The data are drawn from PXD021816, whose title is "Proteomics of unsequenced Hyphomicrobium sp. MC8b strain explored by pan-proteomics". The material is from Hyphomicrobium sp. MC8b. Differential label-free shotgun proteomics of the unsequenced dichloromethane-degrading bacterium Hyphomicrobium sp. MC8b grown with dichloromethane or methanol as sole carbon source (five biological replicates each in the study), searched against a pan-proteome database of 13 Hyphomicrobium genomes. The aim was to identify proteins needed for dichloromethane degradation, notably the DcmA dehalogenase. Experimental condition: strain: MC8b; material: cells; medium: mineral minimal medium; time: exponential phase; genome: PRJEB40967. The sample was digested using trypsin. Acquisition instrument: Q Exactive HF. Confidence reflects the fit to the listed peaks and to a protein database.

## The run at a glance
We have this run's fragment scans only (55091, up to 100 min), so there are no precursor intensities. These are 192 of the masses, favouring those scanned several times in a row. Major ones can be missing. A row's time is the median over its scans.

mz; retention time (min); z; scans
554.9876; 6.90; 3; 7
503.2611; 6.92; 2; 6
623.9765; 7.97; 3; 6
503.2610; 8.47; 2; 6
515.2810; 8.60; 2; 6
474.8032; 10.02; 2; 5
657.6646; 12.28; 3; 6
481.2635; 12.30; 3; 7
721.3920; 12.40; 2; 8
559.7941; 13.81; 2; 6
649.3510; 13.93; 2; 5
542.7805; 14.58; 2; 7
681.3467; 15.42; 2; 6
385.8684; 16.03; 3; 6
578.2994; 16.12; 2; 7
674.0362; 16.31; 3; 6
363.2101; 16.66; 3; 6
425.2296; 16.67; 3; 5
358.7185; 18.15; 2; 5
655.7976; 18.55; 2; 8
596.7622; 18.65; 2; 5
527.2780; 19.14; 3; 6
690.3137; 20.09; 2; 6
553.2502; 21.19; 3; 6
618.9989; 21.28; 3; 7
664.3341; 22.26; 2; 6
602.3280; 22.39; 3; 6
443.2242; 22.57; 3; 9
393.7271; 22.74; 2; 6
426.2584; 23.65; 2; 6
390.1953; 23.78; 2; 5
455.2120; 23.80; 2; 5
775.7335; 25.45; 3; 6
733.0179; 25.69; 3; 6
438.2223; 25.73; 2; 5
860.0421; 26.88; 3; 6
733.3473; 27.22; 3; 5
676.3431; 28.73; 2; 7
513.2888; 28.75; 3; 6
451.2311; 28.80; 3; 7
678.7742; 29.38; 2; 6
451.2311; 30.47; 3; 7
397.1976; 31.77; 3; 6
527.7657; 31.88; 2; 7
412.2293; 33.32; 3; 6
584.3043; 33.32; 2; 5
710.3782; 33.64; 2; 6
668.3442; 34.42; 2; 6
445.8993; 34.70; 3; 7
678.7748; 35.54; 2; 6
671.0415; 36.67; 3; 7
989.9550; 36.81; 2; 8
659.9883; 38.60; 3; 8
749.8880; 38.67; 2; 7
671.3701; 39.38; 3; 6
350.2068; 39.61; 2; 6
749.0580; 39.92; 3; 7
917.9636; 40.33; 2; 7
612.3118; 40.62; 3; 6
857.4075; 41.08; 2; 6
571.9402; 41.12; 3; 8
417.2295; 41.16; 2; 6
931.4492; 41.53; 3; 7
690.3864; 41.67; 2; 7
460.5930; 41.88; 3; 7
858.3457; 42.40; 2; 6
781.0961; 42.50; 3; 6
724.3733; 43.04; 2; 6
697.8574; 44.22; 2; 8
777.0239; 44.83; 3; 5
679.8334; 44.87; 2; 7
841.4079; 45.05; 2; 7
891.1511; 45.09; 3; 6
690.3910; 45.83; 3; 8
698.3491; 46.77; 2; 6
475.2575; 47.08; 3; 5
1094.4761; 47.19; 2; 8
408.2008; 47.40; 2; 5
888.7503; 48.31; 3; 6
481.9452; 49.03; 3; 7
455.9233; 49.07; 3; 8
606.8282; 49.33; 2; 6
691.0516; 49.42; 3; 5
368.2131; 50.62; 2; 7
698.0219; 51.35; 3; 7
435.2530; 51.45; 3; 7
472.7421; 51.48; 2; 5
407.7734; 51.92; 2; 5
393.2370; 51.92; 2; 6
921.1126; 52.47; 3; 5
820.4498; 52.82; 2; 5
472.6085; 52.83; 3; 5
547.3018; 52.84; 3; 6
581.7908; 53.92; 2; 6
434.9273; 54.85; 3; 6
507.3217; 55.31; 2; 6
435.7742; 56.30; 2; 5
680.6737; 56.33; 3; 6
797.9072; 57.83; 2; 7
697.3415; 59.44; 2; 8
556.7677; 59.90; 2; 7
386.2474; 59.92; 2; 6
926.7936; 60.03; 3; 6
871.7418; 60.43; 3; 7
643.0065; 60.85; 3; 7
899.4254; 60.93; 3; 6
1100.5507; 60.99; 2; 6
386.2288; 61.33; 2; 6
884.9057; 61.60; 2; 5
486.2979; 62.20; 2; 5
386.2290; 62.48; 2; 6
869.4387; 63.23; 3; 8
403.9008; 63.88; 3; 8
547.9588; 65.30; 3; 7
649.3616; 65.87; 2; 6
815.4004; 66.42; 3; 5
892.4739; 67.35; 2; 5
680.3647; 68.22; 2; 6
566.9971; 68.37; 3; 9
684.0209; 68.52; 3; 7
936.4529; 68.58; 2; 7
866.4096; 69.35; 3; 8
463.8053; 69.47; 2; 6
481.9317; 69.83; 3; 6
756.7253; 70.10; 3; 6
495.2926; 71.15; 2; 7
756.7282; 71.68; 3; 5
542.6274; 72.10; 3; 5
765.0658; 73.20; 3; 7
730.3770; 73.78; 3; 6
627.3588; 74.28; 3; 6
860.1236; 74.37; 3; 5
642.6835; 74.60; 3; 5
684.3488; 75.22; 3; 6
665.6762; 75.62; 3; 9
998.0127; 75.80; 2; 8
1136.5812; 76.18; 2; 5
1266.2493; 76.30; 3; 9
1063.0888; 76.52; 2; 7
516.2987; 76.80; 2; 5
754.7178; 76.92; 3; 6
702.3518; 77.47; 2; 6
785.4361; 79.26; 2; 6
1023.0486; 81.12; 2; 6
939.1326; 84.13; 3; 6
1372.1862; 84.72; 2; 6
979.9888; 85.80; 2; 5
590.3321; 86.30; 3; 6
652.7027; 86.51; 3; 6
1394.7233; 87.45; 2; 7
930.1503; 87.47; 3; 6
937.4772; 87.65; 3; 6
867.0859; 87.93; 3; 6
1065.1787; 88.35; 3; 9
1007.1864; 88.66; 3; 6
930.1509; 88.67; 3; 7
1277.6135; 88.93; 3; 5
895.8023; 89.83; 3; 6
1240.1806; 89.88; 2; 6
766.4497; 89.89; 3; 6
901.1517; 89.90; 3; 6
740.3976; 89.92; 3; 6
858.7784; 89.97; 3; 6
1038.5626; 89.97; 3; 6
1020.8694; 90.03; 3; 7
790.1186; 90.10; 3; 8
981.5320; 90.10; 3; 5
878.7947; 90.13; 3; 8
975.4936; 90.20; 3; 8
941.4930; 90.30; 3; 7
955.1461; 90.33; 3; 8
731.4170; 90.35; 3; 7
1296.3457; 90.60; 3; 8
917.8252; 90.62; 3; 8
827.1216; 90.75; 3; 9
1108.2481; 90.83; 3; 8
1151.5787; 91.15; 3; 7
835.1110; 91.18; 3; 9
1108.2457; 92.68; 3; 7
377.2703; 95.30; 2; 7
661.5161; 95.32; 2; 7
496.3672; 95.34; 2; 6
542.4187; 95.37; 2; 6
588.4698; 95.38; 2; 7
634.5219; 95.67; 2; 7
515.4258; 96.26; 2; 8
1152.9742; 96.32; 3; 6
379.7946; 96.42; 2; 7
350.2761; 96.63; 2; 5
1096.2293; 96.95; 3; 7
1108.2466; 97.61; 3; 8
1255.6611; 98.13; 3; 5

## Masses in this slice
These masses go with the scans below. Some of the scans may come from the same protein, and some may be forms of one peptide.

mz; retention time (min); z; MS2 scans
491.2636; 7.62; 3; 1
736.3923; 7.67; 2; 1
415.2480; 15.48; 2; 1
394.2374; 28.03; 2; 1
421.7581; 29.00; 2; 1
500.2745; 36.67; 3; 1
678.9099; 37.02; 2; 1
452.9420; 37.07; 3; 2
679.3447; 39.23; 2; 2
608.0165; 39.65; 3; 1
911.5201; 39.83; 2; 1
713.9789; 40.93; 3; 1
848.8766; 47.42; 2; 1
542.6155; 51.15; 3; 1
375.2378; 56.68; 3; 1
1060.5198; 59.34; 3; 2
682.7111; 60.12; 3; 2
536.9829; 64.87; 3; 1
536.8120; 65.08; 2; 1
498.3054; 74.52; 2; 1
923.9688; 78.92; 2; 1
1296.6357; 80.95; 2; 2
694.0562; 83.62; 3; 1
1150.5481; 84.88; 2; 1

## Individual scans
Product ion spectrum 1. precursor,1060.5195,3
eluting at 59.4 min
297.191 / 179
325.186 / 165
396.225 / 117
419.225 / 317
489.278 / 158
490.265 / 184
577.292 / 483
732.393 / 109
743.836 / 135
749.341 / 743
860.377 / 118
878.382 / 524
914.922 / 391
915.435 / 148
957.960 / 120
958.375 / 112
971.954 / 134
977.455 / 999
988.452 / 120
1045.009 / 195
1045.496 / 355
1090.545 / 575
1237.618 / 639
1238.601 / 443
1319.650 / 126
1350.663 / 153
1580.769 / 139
Best match: LPGGLAEC[Carbamidomethyl]QDRDASKTELFIVEGDSAGGSAK as its M+1 isotope, probability 90%
Ion assignments: a4 = 297.191, b4 = 325.186, int PGGLA = 396.225, y5 = 419.225, y6 = 490.265, y7 = 577.292, y9 = 749.341, y10-H2O = 860.377, y10 = 878.382, b17(2+) = 914.922, y11 = 977.455, b19(2+) = 1045.009, y12 = 1090.545, y13 = 1237.618, y14 = 1350.663, y16 = 1580.769

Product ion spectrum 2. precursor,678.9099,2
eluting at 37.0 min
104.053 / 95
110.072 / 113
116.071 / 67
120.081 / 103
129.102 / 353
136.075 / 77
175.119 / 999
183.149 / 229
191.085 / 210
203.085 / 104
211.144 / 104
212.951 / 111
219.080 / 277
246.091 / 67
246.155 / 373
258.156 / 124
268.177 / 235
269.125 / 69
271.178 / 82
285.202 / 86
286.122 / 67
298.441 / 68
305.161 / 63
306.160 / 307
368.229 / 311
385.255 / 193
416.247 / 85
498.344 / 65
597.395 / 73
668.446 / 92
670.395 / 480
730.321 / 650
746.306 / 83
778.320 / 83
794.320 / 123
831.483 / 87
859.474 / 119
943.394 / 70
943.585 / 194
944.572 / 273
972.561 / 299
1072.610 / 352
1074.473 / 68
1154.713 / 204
Best match: KREFQAVLPIR, probability 99%
Ion assignments: Imm-F = 120.081, y1 = 175.119, int LP-CO = 183.149, int LP = 211.144, b2-NH3 = 268.177, y2-NH3 = 271.178, b2 = 285.202, y3-NH3 = 368.229, y3 = 385.255, y4 = 498.344, y6 = 668.446, parent-NH3(2+) = 670.395, a7 = 831.483, b7 = 859.474, y8 = 943.585, a8 = 944.572, b8 = 972.561, y9 = 1072.610

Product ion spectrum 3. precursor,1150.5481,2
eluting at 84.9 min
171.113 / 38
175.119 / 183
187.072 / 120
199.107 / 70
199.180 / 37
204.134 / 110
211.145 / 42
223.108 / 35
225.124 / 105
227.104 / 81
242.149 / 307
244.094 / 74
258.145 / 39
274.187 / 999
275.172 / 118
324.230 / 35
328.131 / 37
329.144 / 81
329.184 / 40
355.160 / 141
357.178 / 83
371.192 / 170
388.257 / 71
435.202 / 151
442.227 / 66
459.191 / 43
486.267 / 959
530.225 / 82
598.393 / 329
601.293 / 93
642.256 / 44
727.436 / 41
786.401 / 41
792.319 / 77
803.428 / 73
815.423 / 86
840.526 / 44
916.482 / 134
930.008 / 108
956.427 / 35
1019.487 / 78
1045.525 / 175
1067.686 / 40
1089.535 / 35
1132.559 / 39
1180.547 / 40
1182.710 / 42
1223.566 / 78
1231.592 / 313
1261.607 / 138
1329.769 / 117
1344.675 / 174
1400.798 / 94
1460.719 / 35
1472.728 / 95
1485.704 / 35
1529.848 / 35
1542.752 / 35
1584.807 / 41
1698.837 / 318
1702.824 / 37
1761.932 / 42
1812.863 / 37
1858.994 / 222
Best match: GLGEMNPEQLWETTLDPDVR, probability 99%
Ion assignments: b2 = 171.113, y1 = 175.119, int GE = 187.072, int PE-CO = 199.107, int PE = 227.104, int QL = 242.149, y2 = 274.187, a4 = 329.184, int PEQ = 355.160, b4 = 357.178, int EQL = 371.192, y4 = 486.267, y5 = 601.293, y7 = 815.423, y8 = 916.482, b9 = 956.427, y9 = 1045.525, y10 = 1231.592, y11 = 1344.675, y12 = 1472.728, y14 = 1698.837, y15 = 1812.863

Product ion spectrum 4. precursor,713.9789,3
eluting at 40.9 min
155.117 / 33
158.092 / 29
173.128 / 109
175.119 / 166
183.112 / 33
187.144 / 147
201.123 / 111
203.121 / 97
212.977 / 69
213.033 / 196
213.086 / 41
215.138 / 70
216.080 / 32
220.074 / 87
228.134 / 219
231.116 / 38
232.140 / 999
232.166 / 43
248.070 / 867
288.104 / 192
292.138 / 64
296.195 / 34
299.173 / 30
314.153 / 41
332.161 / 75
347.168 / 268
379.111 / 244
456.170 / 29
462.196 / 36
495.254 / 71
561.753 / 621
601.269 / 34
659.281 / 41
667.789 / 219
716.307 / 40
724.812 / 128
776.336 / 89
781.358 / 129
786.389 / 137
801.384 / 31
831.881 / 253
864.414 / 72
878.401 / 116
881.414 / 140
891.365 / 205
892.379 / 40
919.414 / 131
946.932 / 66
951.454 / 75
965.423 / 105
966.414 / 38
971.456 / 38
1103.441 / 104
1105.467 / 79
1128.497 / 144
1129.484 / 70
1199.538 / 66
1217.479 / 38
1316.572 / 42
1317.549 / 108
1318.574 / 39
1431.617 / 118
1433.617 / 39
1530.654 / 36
Best match: SC[Carbamidomethyl]EVTLNPDGSC[Carbamidomethyl]TVRDDGR as its M+2 isotope, probability 99%
Ion assignments: y1-NH3 = 158.092, int VT-CO = 173.128, y1 = 175.119, int VT-H2O = 183.112, int TL-CO = 187.144, int VT = 201.123, int PD = 213.086, int TL = 215.138, a2 = 220.074, int LN = 228.134, y2 = 232.140, b2 = 248.070, y3 = 347.168, y4 = 462.196, y10(2+) = 561.753, y5-NH3 = 601.269, y12-NH3(2+) = 659.281, y12(2+) = 667.789, y13-NH3(2+) = 716.307, y13(2+) = 724.812, y14(2+) = 781.358, y7-NH3 = 801.384, y15(2+) = 831.881, y16(2+) = 881.414, y10-NH3 = 1105.467, y12-H2O = 1316.572, y12-NH3 = 1317.549

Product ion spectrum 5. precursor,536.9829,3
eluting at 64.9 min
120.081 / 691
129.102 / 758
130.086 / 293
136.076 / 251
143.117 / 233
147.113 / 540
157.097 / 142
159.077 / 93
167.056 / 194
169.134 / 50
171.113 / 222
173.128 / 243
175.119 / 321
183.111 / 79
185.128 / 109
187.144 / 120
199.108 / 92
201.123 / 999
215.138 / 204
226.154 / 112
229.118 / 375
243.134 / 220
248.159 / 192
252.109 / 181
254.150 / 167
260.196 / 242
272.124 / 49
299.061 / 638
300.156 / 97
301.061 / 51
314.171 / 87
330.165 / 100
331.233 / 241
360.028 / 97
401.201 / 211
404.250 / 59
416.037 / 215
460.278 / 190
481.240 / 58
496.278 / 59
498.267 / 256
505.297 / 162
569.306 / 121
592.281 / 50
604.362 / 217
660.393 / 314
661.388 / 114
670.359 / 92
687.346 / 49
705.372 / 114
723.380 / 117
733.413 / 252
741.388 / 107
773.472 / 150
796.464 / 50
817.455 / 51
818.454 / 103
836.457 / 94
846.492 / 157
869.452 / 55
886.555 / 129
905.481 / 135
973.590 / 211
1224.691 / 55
Best match: LGTINHSLLSIEALK, probability 99%
Ion assignments: y1-H2O = 129.102, y1-NH3 = 130.086, a2 = 143.117, y1 = 147.113, b2 = 171.113, b3-H2O = 254.150, y2 = 260.196, int IEA = 314.171, int SIE = 330.165, y3 = 331.233, int SIEA = 401.201, y4 = 460.278, y6 = 660.393, b7-H2O = 705.372, b7 = 723.380, y7 = 773.472, b8-H2O = 818.454, b8 = 836.457, y8 = 886.555, y9 = 973.590, y11 = 1224.691
Apparently also in the isolation window: DLLEVTGVTK [z=2] - b2 = 229.118, y2 = 248.159, y4 = 404.250, y5 = 505.297, y6 = 604.362, y7 = 733.413, y8 = 846.492

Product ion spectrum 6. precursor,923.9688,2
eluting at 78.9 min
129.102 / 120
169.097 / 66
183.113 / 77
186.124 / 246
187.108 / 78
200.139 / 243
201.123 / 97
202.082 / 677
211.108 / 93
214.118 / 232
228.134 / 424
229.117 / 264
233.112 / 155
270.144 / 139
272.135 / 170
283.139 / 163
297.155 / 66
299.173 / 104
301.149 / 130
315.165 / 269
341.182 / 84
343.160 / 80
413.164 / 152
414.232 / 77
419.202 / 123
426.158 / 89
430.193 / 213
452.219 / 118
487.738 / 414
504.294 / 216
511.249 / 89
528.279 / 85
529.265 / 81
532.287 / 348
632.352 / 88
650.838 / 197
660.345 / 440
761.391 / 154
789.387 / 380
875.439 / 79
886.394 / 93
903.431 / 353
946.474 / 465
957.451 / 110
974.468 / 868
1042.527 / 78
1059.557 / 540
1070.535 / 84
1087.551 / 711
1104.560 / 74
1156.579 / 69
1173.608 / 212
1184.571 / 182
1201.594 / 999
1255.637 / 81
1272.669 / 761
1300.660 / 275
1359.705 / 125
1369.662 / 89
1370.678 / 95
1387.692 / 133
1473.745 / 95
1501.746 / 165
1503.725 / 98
Best match: RDFIQENALNVSNLDV, probability 99%
Ion assignments: int VS-H2O = 169.097, int NV-CO = 186.124, int VS = 187.108, int LN-CO = 200.139, int LD-CO = 201.123, int SN = 202.082, int NV = 214.118, int LN = 228.134, int LD = 229.117, y2 = 233.112, b2 = 272.135, int NVS-H2O = 283.139, int SNL-H2O = 297.155, int NAL = 299.173, int NVS = 301.149, int SNL = 315.165, int NLD = 343.160, int LNVS = 414.232, b3 = 419.202, int SNLD = 430.193, b8(2+) = 487.738, a4 = 504.294, y5-H2O = 529.265, b4 = 532.287, a5 = 632.352, b11(2+) = 650.838, b5 = 660.345, a6 = 761.391, b6 = 789.387, a7 = 875.439, b7 = 903.431, a8 = 946.474, b8 = 974.468, a9 = 1059.557, b9-NH3 = 1070.535, b9 = 1087.551, b10-NH3 = 1184.571, b10 = 1201.594, a11 = 1272.669, b11 = 1300.660, a12 = 1359.705, b12-NH3 = 1370.678, b12 = 1387.692, a13 = 1473.745, b13 = 1501.746

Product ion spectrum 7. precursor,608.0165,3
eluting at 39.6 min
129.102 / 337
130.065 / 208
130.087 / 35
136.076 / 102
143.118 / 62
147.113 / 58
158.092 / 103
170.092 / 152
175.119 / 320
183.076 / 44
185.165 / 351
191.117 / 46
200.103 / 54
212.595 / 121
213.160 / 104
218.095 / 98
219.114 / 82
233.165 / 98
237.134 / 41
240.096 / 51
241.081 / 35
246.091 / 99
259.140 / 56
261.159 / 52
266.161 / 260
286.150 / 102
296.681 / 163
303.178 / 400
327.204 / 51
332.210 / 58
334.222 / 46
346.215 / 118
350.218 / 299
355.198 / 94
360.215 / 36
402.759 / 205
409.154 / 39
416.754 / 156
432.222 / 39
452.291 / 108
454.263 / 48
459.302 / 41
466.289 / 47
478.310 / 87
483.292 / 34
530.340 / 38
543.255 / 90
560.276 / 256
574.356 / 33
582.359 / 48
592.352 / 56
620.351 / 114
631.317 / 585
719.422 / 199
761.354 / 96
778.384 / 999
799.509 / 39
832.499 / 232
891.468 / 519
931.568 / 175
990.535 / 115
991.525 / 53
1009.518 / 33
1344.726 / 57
Best match: LVHKPSGIVIFAQEQR, probability 99%
Ion assignments: y1-NH3 = 158.092, y1 = 175.119, a2 = 185.165, int FA-CO = 191.117, int AQ = 200.103, b2 = 213.160, int FA = 219.114, int IF-CO = 233.165, int VH = 237.134, int IF = 261.159, int HK = 266.161, y2-NH3 = 286.150, y2 = 303.178, b3-H2O = 332.210, b3 = 350.218, int PSGI = 355.198, b7(2+) = 360.215, b8(2+) = 416.754, y3 = 432.222, int PSGIV = 454.263, b9(2+) = 466.289, b4 = 478.310, y4-NH3 = 543.255, y4 = 560.276, y5 = 631.317, b7 = 719.422, y6-NH3 = 761.354, y6 = 778.384, b8 = 832.499, y7 = 891.468, b9 = 931.568, y8 = 990.535, y12 = 1344.726

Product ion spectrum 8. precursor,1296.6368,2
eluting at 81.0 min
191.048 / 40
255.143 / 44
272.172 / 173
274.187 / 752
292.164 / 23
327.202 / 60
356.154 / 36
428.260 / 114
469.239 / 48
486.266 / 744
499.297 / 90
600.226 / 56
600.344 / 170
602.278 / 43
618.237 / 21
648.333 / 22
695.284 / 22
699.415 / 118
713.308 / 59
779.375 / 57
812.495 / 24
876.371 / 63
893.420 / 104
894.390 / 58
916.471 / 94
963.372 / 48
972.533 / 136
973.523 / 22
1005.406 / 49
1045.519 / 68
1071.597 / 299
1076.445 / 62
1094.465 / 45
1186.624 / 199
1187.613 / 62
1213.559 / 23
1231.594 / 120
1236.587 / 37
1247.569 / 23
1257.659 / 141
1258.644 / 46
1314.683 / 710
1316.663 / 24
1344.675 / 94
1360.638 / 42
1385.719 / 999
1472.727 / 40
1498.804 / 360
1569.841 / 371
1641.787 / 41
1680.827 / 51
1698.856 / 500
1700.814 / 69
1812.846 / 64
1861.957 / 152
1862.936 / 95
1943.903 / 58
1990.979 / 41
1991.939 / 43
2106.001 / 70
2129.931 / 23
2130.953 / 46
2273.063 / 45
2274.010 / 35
Best match: YKGLGEMNPEQLWETTLDPDVR as its M+1 isotope, probability 90%
Ion assignments: y2 = 274.187, b2 = 292.164, y4-NH3 = 469.239, y4 = 486.266, b6 = 648.333, b7 = 779.375, b8 = 893.420, y8 = 916.471, y9 = 1045.519, y10 = 1231.594, b11 = 1247.569, y11 = 1344.675, b12 = 1360.638, y12 = 1472.727, y14-H2O = 1680.827, y14 = 1698.856, y15 = 1812.846, y16 = 1943.903, b17 = 1990.979, b18 = 2106.001

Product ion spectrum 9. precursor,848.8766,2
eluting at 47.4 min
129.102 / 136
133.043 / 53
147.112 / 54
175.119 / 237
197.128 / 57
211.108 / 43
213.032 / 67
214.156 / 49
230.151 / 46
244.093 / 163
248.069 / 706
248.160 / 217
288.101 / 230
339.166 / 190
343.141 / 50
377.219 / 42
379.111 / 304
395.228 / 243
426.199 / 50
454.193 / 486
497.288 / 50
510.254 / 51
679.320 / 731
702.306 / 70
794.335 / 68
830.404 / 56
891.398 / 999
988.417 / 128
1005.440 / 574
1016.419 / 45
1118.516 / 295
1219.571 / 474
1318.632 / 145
Best match: SC[Carbamidomethyl]EVTLNPDGSC[Carbamidomethyl]TVR as its M+2 isotope, probability 99%
Ion assignments: Imm-C(cam) = 133.043, y1 = 175.119, b2 = 248.069, y6 = 679.320, y7 = 794.335, y8 = 891.398, y9-NH3 = 988.417, y9 = 1005.440, y10 = 1118.516, y11 = 1219.571, y12 = 1318.632

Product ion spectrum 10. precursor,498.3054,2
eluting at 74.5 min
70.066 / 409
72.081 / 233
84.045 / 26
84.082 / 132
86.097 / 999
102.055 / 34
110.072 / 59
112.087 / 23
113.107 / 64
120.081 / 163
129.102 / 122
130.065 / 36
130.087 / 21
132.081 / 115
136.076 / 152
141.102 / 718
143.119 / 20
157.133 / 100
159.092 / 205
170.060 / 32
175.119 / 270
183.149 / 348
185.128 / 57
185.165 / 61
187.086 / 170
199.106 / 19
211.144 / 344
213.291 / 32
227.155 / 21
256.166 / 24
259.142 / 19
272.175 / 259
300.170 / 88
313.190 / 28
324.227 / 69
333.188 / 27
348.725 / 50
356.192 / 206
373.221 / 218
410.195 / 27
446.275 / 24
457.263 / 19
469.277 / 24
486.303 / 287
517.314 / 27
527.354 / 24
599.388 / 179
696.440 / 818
Best match: IWPLLPTR, probability 98%
Ion assignments: Imm-P = 70.066, Imm-L/I = 86.097, Imm-R-NH3 = 112.087, Imm-W = 159.092, y1 = 175.119, int PL-CO = 183.149, int PT = 199.106, int PL = 211.144, y2-NH3 = 259.142, a2 = 272.175, b2 = 300.170, int PLL = 324.227, y6(2+) = 348.725, y3-NH3 = 356.192, y3 = 373.221, y4-NH3 = 469.277, y4 = 486.303, y5 = 599.388, y6 = 696.440

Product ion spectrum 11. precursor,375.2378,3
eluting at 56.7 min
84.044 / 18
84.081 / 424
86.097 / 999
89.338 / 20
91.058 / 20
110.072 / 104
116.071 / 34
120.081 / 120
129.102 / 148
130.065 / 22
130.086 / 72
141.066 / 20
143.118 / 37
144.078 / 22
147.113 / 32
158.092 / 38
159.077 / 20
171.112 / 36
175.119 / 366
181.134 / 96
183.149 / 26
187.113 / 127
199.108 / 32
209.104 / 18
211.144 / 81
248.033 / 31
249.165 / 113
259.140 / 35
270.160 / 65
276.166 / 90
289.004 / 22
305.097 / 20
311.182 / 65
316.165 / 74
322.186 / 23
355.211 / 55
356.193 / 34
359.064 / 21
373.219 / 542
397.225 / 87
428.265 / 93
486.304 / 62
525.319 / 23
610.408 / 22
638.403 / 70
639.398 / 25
Compared with scan 10, this peptide measures about 128.10 Da heavier. Shared peaks include scan 10's y1, y3 and y4. Shifted by that mass: that scan's b2 to 428.265 (b3 here).
Best match: KIWPLLPTR, probability 99%
Ion assignments: Imm-K-NH3 = 84.081, Imm-L/I = 86.097, y1-NH3 = 158.092, int PT-CO = 171.112, y1 = 175.119, int PL-CO = 183.149, y3(2+) = 187.113, int PT = 199.108, int PL = 211.144, y2-NH3 = 259.140, y2 = 276.166, y3-H2O = 355.211, y3-NH3 = 356.193, y3 = 373.219, int IWP = 397.225, b3 = 428.265, y4 = 486.304, b4 = 525.319, a5 = 610.408, b5 = 638.403

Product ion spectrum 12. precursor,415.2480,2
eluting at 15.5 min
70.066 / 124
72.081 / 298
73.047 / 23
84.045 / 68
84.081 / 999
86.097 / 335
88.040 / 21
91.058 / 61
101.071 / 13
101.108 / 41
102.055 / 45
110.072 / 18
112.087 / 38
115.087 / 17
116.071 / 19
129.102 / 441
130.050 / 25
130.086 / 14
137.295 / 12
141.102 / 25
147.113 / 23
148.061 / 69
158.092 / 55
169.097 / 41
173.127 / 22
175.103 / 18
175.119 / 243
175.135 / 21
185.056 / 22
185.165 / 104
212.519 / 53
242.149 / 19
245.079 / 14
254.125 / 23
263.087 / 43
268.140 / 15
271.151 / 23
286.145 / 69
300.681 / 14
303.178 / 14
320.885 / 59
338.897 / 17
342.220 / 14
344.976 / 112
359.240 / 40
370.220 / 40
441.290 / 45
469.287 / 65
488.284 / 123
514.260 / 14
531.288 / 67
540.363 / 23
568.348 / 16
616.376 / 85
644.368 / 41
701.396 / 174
Best match: KGLDLQR, probability 90%
Ion assignments: Imm-Q-NH3 = 84.045, Imm-K-NH3 = 84.081, Imm-L/I = 86.097, Imm-D = 88.040, Imm-Q = 101.071, a1 = 101.108, Imm-R-NH3 = 112.087, y1-NH3 = 158.092, b2-NH3 = 169.097, y1 = 175.119, y2 = 303.178, y4-NH3 = 514.260, y4 = 531.288, y5 = 644.368, y6 = 701.396

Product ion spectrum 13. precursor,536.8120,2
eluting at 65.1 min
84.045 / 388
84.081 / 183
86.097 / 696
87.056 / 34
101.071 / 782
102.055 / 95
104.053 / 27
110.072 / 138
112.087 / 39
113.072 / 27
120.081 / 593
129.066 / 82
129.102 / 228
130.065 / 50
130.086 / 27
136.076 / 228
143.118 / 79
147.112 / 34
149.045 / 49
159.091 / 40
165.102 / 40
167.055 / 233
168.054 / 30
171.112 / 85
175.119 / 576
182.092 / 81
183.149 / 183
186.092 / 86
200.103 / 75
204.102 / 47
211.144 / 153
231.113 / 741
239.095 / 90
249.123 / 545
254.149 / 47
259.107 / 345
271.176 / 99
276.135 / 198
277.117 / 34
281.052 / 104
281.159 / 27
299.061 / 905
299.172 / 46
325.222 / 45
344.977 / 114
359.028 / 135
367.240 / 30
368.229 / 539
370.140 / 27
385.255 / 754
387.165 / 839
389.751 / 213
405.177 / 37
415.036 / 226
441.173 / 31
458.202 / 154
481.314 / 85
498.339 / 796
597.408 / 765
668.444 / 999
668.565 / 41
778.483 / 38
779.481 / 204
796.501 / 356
Compared with scan 2, the neutral mass is about 284.20 Da lighter. Shared peaks include that scan's y1, y3, y4 and y6.
Best match: EFQAVLPIR, probability 99%
Ion assignments: Imm-E-H2O = 84.045, Imm-L/I = 86.097, Imm-Q = 101.071, a1 = 102.055, Imm-R-NH3 = 112.087, Imm-F = 120.081, int AV-CO = 143.118, int AV = 171.112, y1 = 175.119, int LP-CO = 183.149, int QA = 200.103, int LP = 211.144, a2 = 249.123, b2-H2O = 259.107, y2-NH3 = 271.176, int FQ = 276.135, b2 = 277.117, int QAV = 299.172, y3-NH3 = 368.229, y3 = 385.255, b3-H2O = 387.165, b3 = 405.177, b4-H2O = 458.202, y4-NH3 = 481.314, y4 = 498.339, y5 = 597.408, y6 = 668.444, y7-NH3 = 779.481, y7 = 796.501

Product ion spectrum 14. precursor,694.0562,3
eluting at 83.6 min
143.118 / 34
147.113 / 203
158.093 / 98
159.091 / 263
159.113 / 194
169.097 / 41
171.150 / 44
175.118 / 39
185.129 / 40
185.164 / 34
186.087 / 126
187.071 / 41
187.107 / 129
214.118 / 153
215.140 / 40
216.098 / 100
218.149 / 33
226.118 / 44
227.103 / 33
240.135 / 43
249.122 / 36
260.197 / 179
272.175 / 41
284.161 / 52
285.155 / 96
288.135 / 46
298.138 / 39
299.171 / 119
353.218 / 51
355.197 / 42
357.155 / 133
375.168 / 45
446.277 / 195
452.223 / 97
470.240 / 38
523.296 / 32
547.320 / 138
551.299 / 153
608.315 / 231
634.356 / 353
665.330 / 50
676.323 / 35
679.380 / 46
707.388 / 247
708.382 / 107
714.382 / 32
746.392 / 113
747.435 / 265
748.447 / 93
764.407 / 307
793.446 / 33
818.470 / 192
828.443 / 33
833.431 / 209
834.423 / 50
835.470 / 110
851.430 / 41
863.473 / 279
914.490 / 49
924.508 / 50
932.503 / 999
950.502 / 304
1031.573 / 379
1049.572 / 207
Best match: VSGGLHGVGVSVVNALSTWLK, probability 99%
Ion assignments: y1 = 147.113, int NA-CO = 158.093, Imm-W = 159.091, a2 = 159.113, b2-H2O = 169.097, int AL = 185.129, int NA = 186.087, b2 = 187.107, int VN = 214.118, b3-H2O = 226.118, y2 = 260.197, int VNA = 285.155, int TW = 288.135, int NAL = 299.171, int STW-H2O = 357.155, int STW = 375.168, y3 = 446.277, a6 = 523.296, y4 = 547.320, b6 = 551.299, b7 = 608.315, y5 = 634.356, b8 = 707.388, b9-H2O = 746.392, y6 = 747.435, b9 = 764.407, y7 = 818.470, b10 = 863.473, y8 = 932.503, b11 = 950.502, y9 = 1031.573, b12 = 1049.572

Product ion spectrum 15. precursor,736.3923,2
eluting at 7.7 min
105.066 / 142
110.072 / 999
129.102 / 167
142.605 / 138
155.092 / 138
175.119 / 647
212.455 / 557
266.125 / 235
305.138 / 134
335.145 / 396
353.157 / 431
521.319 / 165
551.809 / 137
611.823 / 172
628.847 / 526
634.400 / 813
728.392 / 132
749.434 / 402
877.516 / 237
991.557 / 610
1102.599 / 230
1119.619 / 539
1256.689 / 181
Best match: SQHQNKDIAFKR, probability 99%
Ion assignments: Imm-H = 110.072, y1 = 175.119, int QH = 266.125, b3-H2O = 335.145, b3 = 353.157, y4 = 521.319, y9-NH3(2+) = 551.809, y10(2+) = 628.847, y5 = 634.400, y6 = 749.434, y7 = 877.516, y8 = 991.557, y9-NH3 = 1102.599, y9 = 1119.619, y10 = 1256.689

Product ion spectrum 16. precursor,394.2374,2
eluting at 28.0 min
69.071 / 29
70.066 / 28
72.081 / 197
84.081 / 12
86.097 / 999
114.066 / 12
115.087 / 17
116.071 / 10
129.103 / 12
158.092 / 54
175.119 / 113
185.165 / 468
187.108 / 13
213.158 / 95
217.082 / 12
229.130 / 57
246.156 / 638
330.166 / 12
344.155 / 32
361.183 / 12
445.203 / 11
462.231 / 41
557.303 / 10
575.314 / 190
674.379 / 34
Best match: IVLTDAR, probability 99%
Ion assignments: Imm-V = 72.081, Imm-L/I = 86.097, y1-NH3 = 158.092, y1 = 175.119, a2 = 185.165, b2 = 213.158, int TD = 217.082, y2-NH3 = 229.130, y2 = 246.156, int LTD = 330.166, y3-NH3 = 344.155, y3 = 361.183, y4-NH3 = 445.203, y4 = 462.231, y5-H2O = 557.303, y5 = 575.314, y6 = 674.379

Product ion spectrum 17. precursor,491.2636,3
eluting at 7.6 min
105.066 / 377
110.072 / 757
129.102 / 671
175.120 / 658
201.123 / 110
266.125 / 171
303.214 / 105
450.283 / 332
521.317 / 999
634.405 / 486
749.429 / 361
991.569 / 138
Same neutral mass as scan 15, in a different charge state and at about the same time. Recurring here: that scan's y1, y4, y5, y6 and y8.
Best match: SQHQNKDIAFKR, probability 99%
Ion assignments: Imm-H = 110.072, y1 = 175.120, int QH = 266.125, y2 = 303.214, y3 = 450.283, y4 = 521.317, y5 = 634.405, y6 = 749.429, y8 = 991.569

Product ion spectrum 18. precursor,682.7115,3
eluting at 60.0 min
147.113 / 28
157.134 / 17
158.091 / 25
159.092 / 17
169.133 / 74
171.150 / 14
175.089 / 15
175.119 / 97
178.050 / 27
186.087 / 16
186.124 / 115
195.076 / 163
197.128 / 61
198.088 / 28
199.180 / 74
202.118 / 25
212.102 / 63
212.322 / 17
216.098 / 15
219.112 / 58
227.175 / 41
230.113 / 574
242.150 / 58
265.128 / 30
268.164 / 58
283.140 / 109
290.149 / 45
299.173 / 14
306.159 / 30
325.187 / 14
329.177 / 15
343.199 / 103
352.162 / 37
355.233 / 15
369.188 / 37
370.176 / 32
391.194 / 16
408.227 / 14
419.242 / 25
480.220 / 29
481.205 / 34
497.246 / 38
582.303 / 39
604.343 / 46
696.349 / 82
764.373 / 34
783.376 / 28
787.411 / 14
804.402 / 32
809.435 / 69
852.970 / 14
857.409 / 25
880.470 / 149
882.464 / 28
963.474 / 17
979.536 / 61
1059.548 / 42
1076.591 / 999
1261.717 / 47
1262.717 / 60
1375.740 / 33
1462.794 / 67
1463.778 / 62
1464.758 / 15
Best match: TQIIQSNGKPVAINYLMR, probability 99%
Ion assignments: y1-NH3 = 158.091, int PV-CO = 169.133, y1 = 175.119, int GK = 186.124, int PV = 197.128, int QS-H2O = 198.088, int II-CO = 199.180, a2 = 202.118, b2-H2O = 212.102, int QS = 216.098, int II = 227.175, b2 = 230.113, int QI = 242.150, int PVA = 268.164, y4-NH3(2+) = 283.140, int AIN = 299.173, y2 = 306.159, b3-H2O = 325.187, b3 = 343.199, int QII = 355.233, int INY = 391.194, y3 = 419.242, y4 = 582.303, y5 = 696.349, y14-NH3(2+) = 787.411, y6 = 809.435, y7 = 880.470, y8 = 979.536, y9-NH3 = 1059.548, y9 = 1076.591, y11 = 1261.717, y11 13C = 1262.717, y12 = 1375.740, y13 = 1462.794

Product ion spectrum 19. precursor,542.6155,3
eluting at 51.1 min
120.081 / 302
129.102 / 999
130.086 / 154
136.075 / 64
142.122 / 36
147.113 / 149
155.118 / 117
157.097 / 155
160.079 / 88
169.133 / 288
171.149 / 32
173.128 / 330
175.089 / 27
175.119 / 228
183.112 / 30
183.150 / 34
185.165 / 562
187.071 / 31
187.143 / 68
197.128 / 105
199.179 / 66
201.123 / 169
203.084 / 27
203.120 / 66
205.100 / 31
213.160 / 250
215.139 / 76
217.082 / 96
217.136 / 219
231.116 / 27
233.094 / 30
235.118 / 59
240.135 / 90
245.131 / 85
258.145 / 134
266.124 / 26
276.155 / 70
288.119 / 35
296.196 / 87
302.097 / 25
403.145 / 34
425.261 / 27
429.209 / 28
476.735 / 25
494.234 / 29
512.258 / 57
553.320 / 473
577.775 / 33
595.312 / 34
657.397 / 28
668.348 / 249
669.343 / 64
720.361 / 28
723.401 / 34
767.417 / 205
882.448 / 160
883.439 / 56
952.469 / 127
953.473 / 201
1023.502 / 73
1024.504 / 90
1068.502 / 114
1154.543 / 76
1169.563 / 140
Best match: VIIMTDADVDGAHIR, probability 99%
Ion assignments: y1 = 175.119, a2 = 185.165, b2 = 213.160, int GAH = 266.124, int TDA = 288.119, int DAD = 302.097, int TDAD = 403.145, y3 = 425.261, y5 = 553.320, y6 = 668.348, y7 = 767.417, y8 = 882.448, y9 = 953.473, y10 = 1068.502, y11 = 1169.563

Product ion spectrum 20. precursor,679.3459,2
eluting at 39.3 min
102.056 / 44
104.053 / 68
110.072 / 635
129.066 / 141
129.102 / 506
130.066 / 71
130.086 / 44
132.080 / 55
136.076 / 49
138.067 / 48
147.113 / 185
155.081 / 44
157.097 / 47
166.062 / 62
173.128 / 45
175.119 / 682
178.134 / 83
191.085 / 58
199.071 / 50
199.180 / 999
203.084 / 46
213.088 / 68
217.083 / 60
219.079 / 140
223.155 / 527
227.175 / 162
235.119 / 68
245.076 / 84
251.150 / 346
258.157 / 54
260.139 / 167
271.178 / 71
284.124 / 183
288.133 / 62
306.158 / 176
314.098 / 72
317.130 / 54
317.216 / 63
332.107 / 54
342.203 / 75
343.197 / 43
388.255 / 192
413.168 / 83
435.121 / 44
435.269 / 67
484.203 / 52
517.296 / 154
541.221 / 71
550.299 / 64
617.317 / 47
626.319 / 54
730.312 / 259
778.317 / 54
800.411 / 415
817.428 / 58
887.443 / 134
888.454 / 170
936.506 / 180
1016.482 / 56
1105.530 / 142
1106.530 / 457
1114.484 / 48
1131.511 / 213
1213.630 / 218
Best match: LIDESPGEEAGIK, probability 99%
Ion assignments: Imm-E = 102.056, y1-H2O = 129.102, y1-NH3 = 130.086, y1 = 147.113, a2 = 199.180, b2 = 227.175, int PGE = 284.124, int DES-H2O = 314.098, y3 = 317.216, int DES = 332.107, b3 = 342.203, y4 = 388.255, int PGEE = 413.168, int PGEEA = 484.203, y5 = 517.296, int PGEEAG = 541.221, y8 = 800.411, y9 = 887.443, y10 = 1016.482, y11-NH3 = 1114.484, y11 = 1131.511

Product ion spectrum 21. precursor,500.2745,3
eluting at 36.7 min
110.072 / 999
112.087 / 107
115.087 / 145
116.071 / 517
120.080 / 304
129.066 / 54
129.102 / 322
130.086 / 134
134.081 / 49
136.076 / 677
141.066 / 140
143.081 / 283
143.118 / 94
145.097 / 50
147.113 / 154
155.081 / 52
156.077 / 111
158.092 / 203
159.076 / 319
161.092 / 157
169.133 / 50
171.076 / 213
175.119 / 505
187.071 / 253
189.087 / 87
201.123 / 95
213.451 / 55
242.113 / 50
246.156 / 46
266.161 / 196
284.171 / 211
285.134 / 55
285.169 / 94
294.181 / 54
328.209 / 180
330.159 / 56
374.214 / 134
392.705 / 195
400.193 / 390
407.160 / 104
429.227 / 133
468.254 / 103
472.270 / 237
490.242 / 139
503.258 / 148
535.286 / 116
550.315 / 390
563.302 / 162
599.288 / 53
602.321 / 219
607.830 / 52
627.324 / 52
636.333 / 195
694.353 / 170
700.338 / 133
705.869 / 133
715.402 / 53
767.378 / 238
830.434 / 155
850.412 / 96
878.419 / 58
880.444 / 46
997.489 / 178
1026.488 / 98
Best match: AGRDLRDIVEQAR, probability 99%
Ion assignments: Imm-R-NH3 = 112.087, b2 = 129.066, b3-H2O(2+) = 134.081, y1-NH3 = 158.092, y1 = 175.119, y2 = 246.156, b3 = 285.169, y3 = 374.214, b7(2+) = 392.705, b4 = 400.193, y4 = 503.258, y9(2+) = 550.315, b10(2+) = 563.302, y5 = 602.321, y10(2+) = 607.830, b11(2+) = 627.324, y12-NH3(2+) = 705.869, y6 = 715.402, b7-NH3 = 767.378, y7 = 830.434

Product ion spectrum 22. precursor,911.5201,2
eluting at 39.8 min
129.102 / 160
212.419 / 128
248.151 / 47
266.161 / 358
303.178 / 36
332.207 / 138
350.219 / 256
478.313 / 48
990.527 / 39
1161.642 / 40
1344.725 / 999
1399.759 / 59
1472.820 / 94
The same neutral mass as scan 7, in a different charge state and at about the same time. The peaks in common include that scan's b3, b4, y2, y8 and y12.
Best match: LVHKPSGIVIFAQEQR, probability 90%
Ion assignments: int HK = 266.161, y2 = 303.178, b3-H2O = 332.207, b3 = 350.219, b4 = 478.313, y8 = 990.527, y12 = 1344.725, y13 = 1472.820

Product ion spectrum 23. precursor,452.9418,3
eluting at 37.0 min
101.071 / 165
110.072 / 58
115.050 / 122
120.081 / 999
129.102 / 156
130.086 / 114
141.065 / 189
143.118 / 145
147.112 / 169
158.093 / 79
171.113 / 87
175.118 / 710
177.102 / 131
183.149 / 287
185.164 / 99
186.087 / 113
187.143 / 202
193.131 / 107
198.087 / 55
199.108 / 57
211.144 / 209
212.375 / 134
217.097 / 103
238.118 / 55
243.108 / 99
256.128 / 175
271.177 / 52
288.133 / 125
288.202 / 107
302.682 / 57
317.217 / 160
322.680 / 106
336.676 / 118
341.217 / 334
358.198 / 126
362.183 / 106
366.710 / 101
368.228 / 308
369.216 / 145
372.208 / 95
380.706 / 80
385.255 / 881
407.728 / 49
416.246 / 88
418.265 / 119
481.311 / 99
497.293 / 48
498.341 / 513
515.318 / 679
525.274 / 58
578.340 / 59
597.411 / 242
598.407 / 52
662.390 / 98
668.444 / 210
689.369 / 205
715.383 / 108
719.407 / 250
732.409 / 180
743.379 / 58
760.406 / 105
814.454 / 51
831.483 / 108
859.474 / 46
The same neutral mass as scan 2, at another charge and at about the same time. The peaks in common include that scan's b7, y1, y3, y4 and y6.
Best match: KREFQAVLPIR, probability 99%
Ion assignments: Imm-Q = 101.071, Imm-F = 120.081, int AV-CO = 143.118, y1-NH3 = 158.093, int AV = 171.113, y1 = 175.118, int LP-CO = 183.149, y3(2+) = 193.131, int LP = 211.144, y2-NH3 = 271.177, y2 = 288.202, b5-NH3(2+) = 336.676, y3-NH3 = 368.228, b6(2+) = 380.706, y3 = 385.255, y4-NH3 = 481.311, y4 = 498.341, y5 = 597.411, y6 = 668.444, b5 = 689.369, a6 = 732.409, b6-NH3 = 743.379, b6 = 760.406, a7 = 831.483, b7 = 859.474
Apparently also in the isolation window: GGAGFPTGIK [z=2] - b2 = 115.050, y1 = 147.112, b3 = 186.087, b4 = 243.108, y3 = 317.217, y4 = 418.265, y5 = 515.318, y6 = 662.390, y7 = 719.407

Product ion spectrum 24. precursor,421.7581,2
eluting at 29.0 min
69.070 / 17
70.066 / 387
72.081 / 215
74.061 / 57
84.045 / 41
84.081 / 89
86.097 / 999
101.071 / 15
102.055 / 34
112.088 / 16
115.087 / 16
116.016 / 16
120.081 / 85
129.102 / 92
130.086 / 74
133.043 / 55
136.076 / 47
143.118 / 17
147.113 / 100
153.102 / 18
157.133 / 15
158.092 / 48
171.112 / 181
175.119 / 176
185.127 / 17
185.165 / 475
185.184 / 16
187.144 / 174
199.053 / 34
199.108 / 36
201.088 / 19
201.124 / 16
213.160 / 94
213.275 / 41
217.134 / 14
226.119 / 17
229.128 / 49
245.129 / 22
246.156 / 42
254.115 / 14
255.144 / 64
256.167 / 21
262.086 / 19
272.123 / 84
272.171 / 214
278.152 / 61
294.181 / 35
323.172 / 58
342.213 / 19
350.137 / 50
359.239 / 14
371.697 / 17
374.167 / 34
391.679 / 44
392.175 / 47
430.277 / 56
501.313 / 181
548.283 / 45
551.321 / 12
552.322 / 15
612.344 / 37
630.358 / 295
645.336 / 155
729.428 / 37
Best match: IVEAALAR, probability 99%
Ion assignments: Imm-V = 72.081, Imm-E-H2O = 84.045, Imm-L/I = 86.097, Imm-E = 102.055, Imm-R-NH3 = 112.088, int AL-CO = 157.133, y1-NH3 = 158.092, y1 = 175.119, int AL = 185.127, a2 = 185.165, int EA = 201.088, b2 = 213.160, y2-NH3 = 229.128, y2 = 246.156, int EAA-H2O = 254.115, int AAL = 256.167, int EAA = 272.123, y3-NH3 = 342.213, y3 = 359.239, y4 = 430.277, y5 = 501.313, y6-H2O = 612.344, y6 = 630.358, y7 = 729.428

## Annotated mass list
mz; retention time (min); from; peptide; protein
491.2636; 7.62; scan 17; SQHQNKDIAFKR; prfB
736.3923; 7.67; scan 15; SQHQNKDIAFKR; prfB
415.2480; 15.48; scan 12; KGLDLQR; a variant or close relative of gyrB
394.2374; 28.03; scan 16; IVLTDAR; gyrB
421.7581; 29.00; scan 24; IVEAALAR; gyrB
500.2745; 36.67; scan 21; AGRDLRDIVEQAR; gyrB
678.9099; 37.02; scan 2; KREFQAVLPIR; gyrB
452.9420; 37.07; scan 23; KREFQAVLPIR; gyrB
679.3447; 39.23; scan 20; LIDESPGEEAGIK; prfB
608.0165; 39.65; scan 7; LVHKPSGIVIFAQEQR; prfB
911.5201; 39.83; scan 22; LVHKPSGIVIFAQEQR; prfB
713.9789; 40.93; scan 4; SC[Carbamidomethyl]EVTLNPDGSC[Carbamidomethyl]TVRDDGR as its M+2 isotope; gyrB
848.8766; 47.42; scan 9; SC[Carbamidomethyl]EVTLNPDGSC[Carbamidomethyl]TVR as its M+2 isotope; gyrB
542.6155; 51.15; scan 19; VIIMTDADVDGAHIR; gyrB
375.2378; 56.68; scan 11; KIWPLLPTR; DUF447 family protein (A0A1I7NW36)
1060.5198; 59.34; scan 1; LPGGLAEC[Carbamidomethyl]QDRDASKTELFIVEGDSAGGSAK as its M+1 isotope; gyrB
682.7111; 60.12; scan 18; TQIIQSNGKPVAINYLMR; -
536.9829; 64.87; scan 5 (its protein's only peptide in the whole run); LGTINHSLLSIEALK; bioD (rests on one peptide)
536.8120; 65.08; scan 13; EFQAVLPIR; gyrB
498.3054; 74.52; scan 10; IWPLLPTR; DUF447 family protein (A0A1I7NW36)
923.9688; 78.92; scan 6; RDFIQENALNVSNLDV; gyrB
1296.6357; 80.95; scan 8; YKGLGEMNPEQLWETTLDPDVR as its M+1 isotope; gyrB
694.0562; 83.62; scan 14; VSGGLHGVGVSVVNALSTWLK; gyrB
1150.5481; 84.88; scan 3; GLGEMNPEQLWETTLDPDVR; gyrB

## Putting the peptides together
- Scans 1, 2, 3, 4, 6, 8, 9, 12, 13, 14, 16, 19, 21, 23 and 24: 14 peptides of DNA gyrase subunit B (gyrB, N0AYI5, Hyphomicrobium denitrificans) or of its close relatives.
- Scans 7, 15, 17, 20 and 22: 3 peptides of Peptide chain release factor 2 (prfB, N0B4S0, Hyphomicrobium denitrificans). These scans cover residues 109-121 and 207-234 of its 323 residues.
- Scans 10 and 11: 2 peptides of DUF447 family protein (SAMN04488557_3885, A0A1I7NW36, Hyphomicrobium facile). These scans cover residues 71-79 of its 193 residues.